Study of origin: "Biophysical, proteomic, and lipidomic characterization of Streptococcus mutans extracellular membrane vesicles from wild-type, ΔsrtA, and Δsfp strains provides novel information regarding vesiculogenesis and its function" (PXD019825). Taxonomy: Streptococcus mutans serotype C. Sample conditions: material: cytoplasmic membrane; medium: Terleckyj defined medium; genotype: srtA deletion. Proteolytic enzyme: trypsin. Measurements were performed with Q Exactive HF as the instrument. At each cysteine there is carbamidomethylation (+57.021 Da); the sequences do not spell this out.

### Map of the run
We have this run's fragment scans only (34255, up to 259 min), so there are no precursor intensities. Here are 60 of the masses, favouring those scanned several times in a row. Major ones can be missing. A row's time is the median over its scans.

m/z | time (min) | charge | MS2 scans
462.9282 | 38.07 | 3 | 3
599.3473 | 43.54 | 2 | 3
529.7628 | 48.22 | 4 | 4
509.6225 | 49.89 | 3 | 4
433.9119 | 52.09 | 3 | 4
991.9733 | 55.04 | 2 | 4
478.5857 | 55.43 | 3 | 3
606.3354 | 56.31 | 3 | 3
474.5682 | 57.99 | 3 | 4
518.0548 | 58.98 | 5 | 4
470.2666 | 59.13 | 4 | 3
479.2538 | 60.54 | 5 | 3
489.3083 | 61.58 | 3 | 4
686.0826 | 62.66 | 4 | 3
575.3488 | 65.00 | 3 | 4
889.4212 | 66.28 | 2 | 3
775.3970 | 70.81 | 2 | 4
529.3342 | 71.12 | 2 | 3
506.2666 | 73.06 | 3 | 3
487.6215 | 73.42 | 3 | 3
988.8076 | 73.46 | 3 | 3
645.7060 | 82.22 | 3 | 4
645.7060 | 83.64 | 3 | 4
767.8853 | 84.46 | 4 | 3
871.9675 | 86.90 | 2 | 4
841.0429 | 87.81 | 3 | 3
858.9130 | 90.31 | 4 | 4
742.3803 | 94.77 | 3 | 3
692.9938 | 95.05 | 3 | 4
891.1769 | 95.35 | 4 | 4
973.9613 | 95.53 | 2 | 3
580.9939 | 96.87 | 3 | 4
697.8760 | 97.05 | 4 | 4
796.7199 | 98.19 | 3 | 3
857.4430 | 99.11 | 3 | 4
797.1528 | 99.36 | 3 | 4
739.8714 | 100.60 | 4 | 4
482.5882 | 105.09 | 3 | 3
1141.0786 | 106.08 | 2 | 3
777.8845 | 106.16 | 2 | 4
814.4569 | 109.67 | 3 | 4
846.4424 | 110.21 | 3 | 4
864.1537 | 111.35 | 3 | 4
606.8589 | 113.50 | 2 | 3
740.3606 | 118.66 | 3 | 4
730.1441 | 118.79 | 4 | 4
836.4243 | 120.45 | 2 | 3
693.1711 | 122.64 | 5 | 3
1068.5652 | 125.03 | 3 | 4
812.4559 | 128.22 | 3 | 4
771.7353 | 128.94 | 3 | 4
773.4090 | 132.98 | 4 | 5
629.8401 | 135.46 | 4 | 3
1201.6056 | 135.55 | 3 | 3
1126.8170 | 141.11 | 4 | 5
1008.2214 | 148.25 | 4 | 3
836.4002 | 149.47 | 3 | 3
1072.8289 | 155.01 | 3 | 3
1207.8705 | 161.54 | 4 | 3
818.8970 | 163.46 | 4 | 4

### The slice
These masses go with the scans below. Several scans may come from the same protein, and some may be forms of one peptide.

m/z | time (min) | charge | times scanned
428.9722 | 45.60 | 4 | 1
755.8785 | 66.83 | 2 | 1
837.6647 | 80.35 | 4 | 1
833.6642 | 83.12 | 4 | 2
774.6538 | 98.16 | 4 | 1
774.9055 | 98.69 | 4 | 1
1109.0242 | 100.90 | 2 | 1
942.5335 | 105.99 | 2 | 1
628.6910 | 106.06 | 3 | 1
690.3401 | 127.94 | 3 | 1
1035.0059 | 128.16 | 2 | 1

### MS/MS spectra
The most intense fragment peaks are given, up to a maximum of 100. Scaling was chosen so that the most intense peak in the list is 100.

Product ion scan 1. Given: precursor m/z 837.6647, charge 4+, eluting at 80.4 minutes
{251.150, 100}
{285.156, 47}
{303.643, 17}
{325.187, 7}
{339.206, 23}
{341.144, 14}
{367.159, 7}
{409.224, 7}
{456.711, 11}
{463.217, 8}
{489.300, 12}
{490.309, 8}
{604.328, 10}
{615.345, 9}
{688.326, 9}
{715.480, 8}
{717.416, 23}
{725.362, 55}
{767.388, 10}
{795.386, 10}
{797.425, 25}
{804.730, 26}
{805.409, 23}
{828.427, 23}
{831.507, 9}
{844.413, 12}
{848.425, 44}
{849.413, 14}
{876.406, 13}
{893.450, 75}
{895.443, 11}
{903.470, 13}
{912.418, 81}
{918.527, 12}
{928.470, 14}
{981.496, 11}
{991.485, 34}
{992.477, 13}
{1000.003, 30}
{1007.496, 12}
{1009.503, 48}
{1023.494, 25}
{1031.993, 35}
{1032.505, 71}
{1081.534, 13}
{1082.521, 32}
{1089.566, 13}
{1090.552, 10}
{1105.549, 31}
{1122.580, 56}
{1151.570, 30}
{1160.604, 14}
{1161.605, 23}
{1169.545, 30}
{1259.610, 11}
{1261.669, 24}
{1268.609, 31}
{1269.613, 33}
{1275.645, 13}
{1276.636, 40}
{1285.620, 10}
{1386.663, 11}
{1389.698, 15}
Assignments:
- y7, 912.418
- y7(2+), 456.711
- y9 +AV, 1082.521
- y10 +S, 1169.545
- y11 +V, 1268.609
- y16(2+), 876.406
- y19(2+) +PTI, 1031.993
- y19(3+), 688.326
- b5, 615.345
- b9, 1009.503
- b10 +L, 1122.580
- y19-CH4SO(2+), 1000.003
- y19-NH3(2+), 1023.494
- b8-H2O, 828.427
- b9-H2O, 991.485
- b9-NH3, 992.477
- b10-NH3, 1105.549
- b20-NH3(2+), 1081.534
- a9, 981.496
- y11 isotope, 1269.613
Possible identities: {"LPIQYGSSYLYPTISMGAHVSAVPNHQM[Oxidation]NR": "probable"}
Apparently also in the isolation window: GINLDENSIIDTQIK, 2+, precursor 836.94. Ions: b3 285.156, y4 489.300, y5 604.328, y6 717.416, y11 1275.645, b12 1285.620

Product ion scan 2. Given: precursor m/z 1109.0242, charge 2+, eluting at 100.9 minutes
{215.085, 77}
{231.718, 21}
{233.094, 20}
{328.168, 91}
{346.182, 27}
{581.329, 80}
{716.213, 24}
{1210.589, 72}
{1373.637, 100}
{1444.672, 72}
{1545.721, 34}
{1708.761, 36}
Assignments:
- y5, 581.329
- y11, 1210.589
- y12 +Y, 1373.637
- y13 +A, 1444.672
- y14 +T, 1545.721
- b2 +MT, 233.094
- b3 +L, 346.182
- b2-H2O, 215.085
- b3-H2O, 328.168
Possible identities: {"MTLYYTAYDDNATISTFVK": "probable"}

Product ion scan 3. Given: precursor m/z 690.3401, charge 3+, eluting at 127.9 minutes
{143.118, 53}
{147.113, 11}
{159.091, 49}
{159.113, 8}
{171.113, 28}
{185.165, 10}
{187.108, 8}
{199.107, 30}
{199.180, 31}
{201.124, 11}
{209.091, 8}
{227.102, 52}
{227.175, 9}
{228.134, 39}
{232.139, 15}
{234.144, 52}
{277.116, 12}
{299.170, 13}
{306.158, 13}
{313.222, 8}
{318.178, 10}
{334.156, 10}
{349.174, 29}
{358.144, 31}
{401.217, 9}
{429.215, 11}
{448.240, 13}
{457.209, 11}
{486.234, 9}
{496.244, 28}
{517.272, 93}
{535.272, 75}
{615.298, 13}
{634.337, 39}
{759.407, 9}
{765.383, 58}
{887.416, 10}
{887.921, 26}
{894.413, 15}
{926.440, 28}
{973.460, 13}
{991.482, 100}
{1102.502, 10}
Assignments:
- y1 +K, 147.113
- y2 +S, 234.144
- y3 +D, 349.174
- y4 +V, 448.240
- y5 +S, 535.272
- y6 +V, 634.337
- y7 +M, 765.383
- y8 +E, 894.413
- y9 +P, 991.482
- y9(2+), 496.244
- b2 +GL, 171.113
- b3 +Q, 299.170
- y5-H2O, 517.272
- y9-H2O, 973.460
- y10-H2O, 1102.502
- b4-NH3, 429.215
- b5-NH3, 486.234
- a2, 143.118
- internal VS-CO, 159.113
- internal VS, 187.108
- internal EP-CO, 199.107
- internal EP-H2O, 209.091
- internal EP, 227.102
- internal FE, 277.116
- internal WF-CO, 306.158
- internal FGL, 318.178
- internal WF, 334.156
- internal PEM, 358.144
- internal PEMV, 457.209
- imm W, 159.091
Possible identities: {"GLQFGLWFEPEMVSVDSK": "confident"}

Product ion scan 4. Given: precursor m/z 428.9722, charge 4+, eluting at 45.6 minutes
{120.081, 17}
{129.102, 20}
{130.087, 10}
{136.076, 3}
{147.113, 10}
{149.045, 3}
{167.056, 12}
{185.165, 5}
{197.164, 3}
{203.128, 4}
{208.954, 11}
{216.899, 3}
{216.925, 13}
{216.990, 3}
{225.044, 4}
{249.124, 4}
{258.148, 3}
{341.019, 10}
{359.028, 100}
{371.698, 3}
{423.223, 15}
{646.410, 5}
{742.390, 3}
Assignments:
- y1 +K, 147.113
- y3 +FE, 423.223
- b6, 742.390
- b6(2+), 371.698
- y1-H2O, 129.102
- y1-NH3, 130.087
- y2-H2O, 258.148
- imm F, 120.081
- imm Y, 136.076
Possible identities: {"KIEAYHFSNTVFEK": "possible"}

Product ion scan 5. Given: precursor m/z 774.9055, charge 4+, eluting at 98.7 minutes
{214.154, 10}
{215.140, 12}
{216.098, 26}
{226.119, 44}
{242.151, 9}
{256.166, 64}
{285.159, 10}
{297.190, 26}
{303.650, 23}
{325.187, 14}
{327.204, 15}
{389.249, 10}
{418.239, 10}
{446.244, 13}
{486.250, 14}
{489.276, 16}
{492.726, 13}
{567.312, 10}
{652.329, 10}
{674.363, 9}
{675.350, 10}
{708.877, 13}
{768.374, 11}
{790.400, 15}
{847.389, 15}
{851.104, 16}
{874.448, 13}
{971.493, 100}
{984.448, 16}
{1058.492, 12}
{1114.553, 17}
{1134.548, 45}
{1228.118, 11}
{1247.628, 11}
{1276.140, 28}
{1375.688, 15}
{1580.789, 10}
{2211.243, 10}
Assignments:
- y3 +LTR, 389.249
- y7, 847.389
- y8 +H, 984.448
- y8(2+), 492.726
- y22(2+), 1276.140
- y22(3+), 851.104
- b2 +QI, 242.151
- b4 +FG, 446.244
- b10, 1058.492
- a2, 214.154
Possible identities: {"QIFGVHGFGDFRVPSLILQHDNNDLTR isolated at M+1": "probable"}

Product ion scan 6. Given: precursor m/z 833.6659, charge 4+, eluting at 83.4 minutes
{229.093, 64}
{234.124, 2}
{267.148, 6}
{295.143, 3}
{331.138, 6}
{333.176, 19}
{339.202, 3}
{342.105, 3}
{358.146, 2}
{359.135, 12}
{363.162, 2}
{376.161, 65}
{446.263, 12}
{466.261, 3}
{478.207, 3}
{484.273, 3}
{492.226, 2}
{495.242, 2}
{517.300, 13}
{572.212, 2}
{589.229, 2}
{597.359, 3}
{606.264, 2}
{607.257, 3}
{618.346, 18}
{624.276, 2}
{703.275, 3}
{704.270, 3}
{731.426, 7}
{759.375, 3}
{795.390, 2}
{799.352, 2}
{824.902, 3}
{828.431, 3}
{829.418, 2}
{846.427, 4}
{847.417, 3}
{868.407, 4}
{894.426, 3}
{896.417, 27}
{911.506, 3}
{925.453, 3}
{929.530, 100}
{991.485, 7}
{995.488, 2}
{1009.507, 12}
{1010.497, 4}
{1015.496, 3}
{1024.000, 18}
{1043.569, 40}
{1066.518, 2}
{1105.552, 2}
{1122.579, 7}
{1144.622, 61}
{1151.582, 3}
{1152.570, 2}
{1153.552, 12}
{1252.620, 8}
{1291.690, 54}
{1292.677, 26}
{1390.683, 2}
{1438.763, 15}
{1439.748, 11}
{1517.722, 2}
Against scan 1, the neutral mass is about 16.00 Da lighter. The peaks in common include scan 1's b9 and b10. Moved by the same mass, divided by the ion's charge: scan 1's y7 to 896.417, y9 to 1066.518, y10 to 1153.552, y11 to 1252.620, y16(2+) to 868.407.
Assignments:
- y6, 799.352
- y7 +P, 896.417
- y8 +V, 995.488
- y9 +A, 1066.518
- y10 +S, 1153.552
- y11 +V, 1252.620
- y14 +GAH, 1517.722
- y14(2+), 759.375
- y15(2+) +M, 824.902
- y16(2+) +S, 868.407
- y19(2+) +PTI, 1024.000
- y20(2+) +Y, 1105.552
- y22(3+) +YL, 829.418
- b8, 846.427
- b9 +Y, 1009.507
- b10 +L, 1122.579
- y19-NH3(2+), 1015.496
- b8-H2O, 828.431
- b9-H2O, 991.485
Possible identities: {"LPIQYGSSYLYPTISMGAHVSAVPNHQMNR": "probable"}

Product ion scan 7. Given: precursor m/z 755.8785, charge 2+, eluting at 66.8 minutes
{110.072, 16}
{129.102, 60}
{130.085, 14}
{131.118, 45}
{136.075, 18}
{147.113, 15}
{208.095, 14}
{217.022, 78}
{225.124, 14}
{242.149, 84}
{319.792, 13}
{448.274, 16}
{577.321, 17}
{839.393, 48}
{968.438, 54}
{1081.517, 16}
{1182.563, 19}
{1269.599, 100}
Assignments:
- y1 +K, 147.113
- y4 +TTV, 448.274
- y5 +E, 577.321
- y7 +MM, 839.393
- y8 +E, 968.438
- y9 +I, 1081.517
- y10 +T, 1182.563
- y11 +S, 1269.599
- b2 +IQ, 242.149
- y1-H2O, 129.102
- y1-NH3, 130.085
- b2-NH3, 225.124
Possible identities: {"IQSTIEMMETTVK": "confident"}

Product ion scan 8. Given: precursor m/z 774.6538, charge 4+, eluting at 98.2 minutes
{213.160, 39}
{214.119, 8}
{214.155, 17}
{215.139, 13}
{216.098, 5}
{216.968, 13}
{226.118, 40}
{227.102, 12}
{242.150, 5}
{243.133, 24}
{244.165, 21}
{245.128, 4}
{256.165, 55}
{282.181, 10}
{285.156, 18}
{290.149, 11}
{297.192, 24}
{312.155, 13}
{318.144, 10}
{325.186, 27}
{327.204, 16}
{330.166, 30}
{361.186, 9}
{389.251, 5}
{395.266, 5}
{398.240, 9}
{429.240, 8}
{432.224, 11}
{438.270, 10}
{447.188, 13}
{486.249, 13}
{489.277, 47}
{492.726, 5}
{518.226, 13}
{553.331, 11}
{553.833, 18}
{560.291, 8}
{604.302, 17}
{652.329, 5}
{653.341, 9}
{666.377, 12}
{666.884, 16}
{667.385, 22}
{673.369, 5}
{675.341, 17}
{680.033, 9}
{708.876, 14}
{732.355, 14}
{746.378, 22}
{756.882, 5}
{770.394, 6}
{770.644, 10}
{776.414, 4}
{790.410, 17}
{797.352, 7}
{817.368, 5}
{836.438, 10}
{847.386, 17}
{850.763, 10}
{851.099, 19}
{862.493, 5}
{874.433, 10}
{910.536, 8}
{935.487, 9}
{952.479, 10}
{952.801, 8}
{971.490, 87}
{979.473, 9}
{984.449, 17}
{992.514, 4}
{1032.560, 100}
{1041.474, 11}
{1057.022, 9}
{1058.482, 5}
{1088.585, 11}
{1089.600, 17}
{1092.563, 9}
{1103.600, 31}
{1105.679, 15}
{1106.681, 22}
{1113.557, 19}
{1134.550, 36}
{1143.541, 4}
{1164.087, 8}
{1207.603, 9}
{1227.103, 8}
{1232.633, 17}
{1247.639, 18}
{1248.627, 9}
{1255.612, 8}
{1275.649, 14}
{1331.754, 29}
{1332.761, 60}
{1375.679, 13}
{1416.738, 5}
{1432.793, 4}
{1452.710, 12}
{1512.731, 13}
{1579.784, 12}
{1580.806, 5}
Assignments:
- y3 +LTR, 389.251
- y6 +NND, 732.355
- y7 +D, 847.386
- y8 +H, 984.449
- y8(2+), 492.726
- y17(3+), 680.033
- y21(2+), 1207.603
- y22(3+) +H, 851.099
- b2 +QI, 242.150
- y10-H2O(2+), 604.302
- b10-NH3, 1041.474
- b26-NH3(2+), 1452.710
- a2, 214.155
- parent-NH3(4+), 770.394
- parent-NH3(4+) isotope, 770.644
Possible identities: {"QIFGVHGFGDFRVPSLILQHDNNDLTR": "probable"}

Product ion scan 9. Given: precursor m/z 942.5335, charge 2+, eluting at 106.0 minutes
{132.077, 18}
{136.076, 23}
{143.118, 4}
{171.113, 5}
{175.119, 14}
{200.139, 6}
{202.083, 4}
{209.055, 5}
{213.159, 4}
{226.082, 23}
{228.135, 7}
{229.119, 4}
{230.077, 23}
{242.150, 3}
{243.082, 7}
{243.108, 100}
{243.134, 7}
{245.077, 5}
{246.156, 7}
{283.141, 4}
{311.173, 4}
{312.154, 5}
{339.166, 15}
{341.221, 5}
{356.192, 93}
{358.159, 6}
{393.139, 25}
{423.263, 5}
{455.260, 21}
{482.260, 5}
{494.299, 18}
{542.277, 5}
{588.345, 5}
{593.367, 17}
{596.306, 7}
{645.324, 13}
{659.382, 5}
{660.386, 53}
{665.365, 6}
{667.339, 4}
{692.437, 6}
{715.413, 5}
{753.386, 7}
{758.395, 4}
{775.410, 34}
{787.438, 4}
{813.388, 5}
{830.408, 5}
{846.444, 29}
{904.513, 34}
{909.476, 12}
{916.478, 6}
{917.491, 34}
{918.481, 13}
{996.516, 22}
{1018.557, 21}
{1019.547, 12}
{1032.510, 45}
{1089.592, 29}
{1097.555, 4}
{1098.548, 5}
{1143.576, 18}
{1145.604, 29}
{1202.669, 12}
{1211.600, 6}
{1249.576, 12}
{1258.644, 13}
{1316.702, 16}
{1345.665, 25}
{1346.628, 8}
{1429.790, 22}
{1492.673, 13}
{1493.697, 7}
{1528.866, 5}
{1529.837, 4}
Assignments:
- y3 +YIK, 423.263
- y4 +A, 494.299
- y5 +V, 593.367
- y6 +V, 692.437
- y8 +PD, 904.513
- y9 +N, 1018.557
- y10 +A, 1089.592
- y11 +L, 1202.669
- y12 +N, 1316.702
- y13 +L, 1429.790
- y13(2+), 715.413
- y14 +V, 1528.866
- b2 +NQ, 243.108
- b3 +L, 356.192
- b4 +V, 455.260
- b2-NH3, 226.082
- b3-NH3, 339.166
- b6-NH3, 665.365
- internal VA-CO, 143.118
- internal VA, 171.113
- internal LN-CO, 200.139
- internal LV, 213.159
- internal LN, 228.135
- internal QL, 242.150
- internal ANP, 283.141
- internal PDV, 312.154
- internal PDVVA, 482.260
- internal PDVVAY, 645.324
- imm Y, 136.076
Possible identities: {"NQLVLNLANPDVVAYIK": "confident"}

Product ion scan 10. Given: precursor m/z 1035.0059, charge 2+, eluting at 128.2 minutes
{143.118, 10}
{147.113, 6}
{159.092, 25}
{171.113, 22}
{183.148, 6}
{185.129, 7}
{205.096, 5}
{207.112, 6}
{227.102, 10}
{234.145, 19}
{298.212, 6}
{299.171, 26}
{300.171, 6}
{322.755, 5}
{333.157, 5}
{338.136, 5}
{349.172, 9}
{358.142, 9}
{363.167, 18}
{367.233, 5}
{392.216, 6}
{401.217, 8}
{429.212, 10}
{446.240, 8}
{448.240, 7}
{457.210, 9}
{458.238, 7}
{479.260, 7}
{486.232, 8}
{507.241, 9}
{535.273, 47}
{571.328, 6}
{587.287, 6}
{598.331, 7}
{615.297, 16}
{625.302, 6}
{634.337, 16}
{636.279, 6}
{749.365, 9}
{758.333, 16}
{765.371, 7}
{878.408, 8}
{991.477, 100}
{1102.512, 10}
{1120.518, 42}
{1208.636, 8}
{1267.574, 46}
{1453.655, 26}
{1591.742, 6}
Same neutral mass as scan 3, in a different charge state and at about the same time. The peaks in common include scan 3's b3, y1, y2, y3, y4, y5, y6 and y9.
Assignments:
- y1 +K, 147.113
- y2 +S, 234.145
- y3 +D, 349.172
- y4 +V, 448.240
- y5 +S, 535.273
- y6 +V, 634.337
- y9 +PEM, 991.477
- y10 +E, 1120.518
- y12 +WF, 1453.655
- b2 +GL, 171.113
- b3 +Q, 299.171
- b4 +F, 446.240
- y10-H2O, 1102.512
- b4-NH3, 429.212
- b5-NH3, 486.232
- b6-H2O, 598.331
- a2, 143.118
- internal FG, 205.096
- internal EP, 227.102
- internal LW, 300.171
- internal QFG, 333.157
- internal PEM, 358.142
- internal PEMV, 457.210
- imm W, 159.092
Possible identities: {"GLQFGLWFEPEMVSVDSK": "confident"}

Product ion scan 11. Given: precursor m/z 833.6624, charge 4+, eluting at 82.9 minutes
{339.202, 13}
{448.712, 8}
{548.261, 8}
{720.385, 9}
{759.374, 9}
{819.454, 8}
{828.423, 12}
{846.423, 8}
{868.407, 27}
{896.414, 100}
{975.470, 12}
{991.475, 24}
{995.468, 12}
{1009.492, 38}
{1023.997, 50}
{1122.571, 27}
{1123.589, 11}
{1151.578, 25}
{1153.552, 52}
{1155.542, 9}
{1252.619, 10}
The same precursor as scan 6. The peaks in common include scan 6's b10, y7, y8, y10, y11, y14(2+), y16(2+) and y19(2+).
Assignments:
- y4, 548.261
- y7 +PNH, 896.414
- y7(2+), 448.712
- y8 +V, 995.468
- y10 +SA, 1153.552
- y11 +V, 1252.619
- y14(2+) +GAH, 759.374
- y16(2+) +SM, 868.407
- y18(2+) +TI, 975.470
- y19(2+) +P, 1023.997
- b8, 846.423
- b9 +Y, 1009.492
- b10 +L, 1122.571
- b8-H2O, 828.423
- b9-H2O, 991.475
- internal PIQ, 339.202
Possible identities: {"LPIQYGSSYLYPTISMGAHVSAVPNHQMNR": "probable"}

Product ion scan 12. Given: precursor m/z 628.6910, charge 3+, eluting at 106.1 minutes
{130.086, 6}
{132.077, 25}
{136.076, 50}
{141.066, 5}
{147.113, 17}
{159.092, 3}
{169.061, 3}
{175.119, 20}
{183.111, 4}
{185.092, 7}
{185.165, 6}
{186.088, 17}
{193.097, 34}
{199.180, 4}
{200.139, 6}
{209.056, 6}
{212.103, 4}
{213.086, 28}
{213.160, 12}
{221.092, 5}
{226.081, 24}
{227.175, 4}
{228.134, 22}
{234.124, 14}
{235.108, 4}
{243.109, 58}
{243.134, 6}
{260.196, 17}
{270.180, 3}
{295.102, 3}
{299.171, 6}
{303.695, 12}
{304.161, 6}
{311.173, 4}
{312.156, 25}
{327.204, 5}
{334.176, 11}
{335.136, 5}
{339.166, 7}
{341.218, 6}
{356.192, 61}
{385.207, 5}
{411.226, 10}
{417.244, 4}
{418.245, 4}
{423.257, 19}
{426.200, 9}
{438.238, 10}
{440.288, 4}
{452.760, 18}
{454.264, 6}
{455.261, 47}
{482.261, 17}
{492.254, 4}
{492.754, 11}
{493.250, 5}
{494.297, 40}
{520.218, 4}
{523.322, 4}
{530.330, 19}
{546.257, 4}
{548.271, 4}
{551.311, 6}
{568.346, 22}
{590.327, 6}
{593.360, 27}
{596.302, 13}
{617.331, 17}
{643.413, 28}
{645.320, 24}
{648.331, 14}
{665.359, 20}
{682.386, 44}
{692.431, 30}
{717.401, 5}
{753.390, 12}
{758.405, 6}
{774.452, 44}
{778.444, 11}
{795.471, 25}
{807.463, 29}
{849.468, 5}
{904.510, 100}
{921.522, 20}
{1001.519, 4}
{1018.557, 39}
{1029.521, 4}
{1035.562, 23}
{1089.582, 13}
Same neutral mass as scan 9, in a different charge state and at about the same time. Shared peaks include that scan's b4, y3, y4, y5, y6, y8, y9 and y10.
Assignments:
- y1 +K, 147.113
- y2 +I, 260.196
- y3 +Y, 423.257
- y4 +A, 494.297
- y5 +V, 593.360
- y6 +V, 692.431
- y7 +D, 807.463
- y8 +P, 904.510
- y8(2+), 452.760
- y9 +N, 1018.557
- y10 +A, 1089.582
- b2 +NQ, 243.109
- b3 +L, 356.192
- b4 +V, 455.261
- b5 +L, 568.346
- b6 +N, 682.386
- b7 +L, 795.471
- y1-NH3, 130.086
- y9-NH3, 1001.519
- b2-NH3, 226.081
- b3-NH3, 339.166
- b4-NH3, 438.238
- b5-NH3, 551.311
- b6-NH3, 665.359
- b7-NH3, 778.444
- internal PD-CO, 185.092
- internal LV-CO, 185.165
- internal AN, 186.088
- internal LN-CO, 200.139
- internal NP, 212.103
- internal PD, 213.086
- internal LV, 213.160
- internal LN, 228.134
- internal AY, 235.108
- internal VVA, 270.180
- internal NLA, 299.171
- internal PDV, 312.156
- internal VLN, 327.204
- internal VAY, 334.176
- internal QLV, 341.218
- internal DVVA, 385.207
- internal PDVV, 411.226
- internal NPDV, 426.200
- internal LVLN, 440.288
- internal PDVVA, 482.261
- internal PDVVAY, 645.320
- imm Y, 136.076
Possible identities: {"NQLVLNLANPDVVAYIK": "confident"}

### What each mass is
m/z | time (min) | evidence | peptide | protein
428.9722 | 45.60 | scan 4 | KIEAYHFSNTVFEK (uncertain) | aga, if the peptide is right
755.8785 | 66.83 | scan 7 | IQSTIEMMETTVK | aga
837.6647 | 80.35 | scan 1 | LPIQYGSSYLYPTISMGAHVSAVPNHQM[Oxidation]NR | aga
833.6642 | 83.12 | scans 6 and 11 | LPIQYGSSYLYPTISMGAHVSAVPNHQMNR | aga
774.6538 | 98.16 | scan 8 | QIFGVHGFGDFRVPSLILQHDNNDLTR | aga
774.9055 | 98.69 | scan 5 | QIFGVHGFGDFRVPSLILQHDNNDLTR isolated at M+1 | aga
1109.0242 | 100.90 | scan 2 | MTLYYTAYDDNATISTFVK | aga
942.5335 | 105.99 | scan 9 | NQLVLNLANPDVVAYIK | aga
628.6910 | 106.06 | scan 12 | NQLVLNLANPDVVAYIK | aga
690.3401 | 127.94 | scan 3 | GLQFGLWFEPEMVSVDSK | aga
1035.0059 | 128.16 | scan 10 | GLQFGLWFEPEMVSVDSK | aga

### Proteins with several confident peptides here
- Scans 1, 2, 3, 5, 6, 7, 8, 9, 10, 11 and 12: 6 peptides of Alpha-galactosidase (aga, P27756). These scans cover residues 71-97, 140-158, 399-416, 438-454, 549-578 and 660-672 of its 720 residues. Scan 4 may belong here too.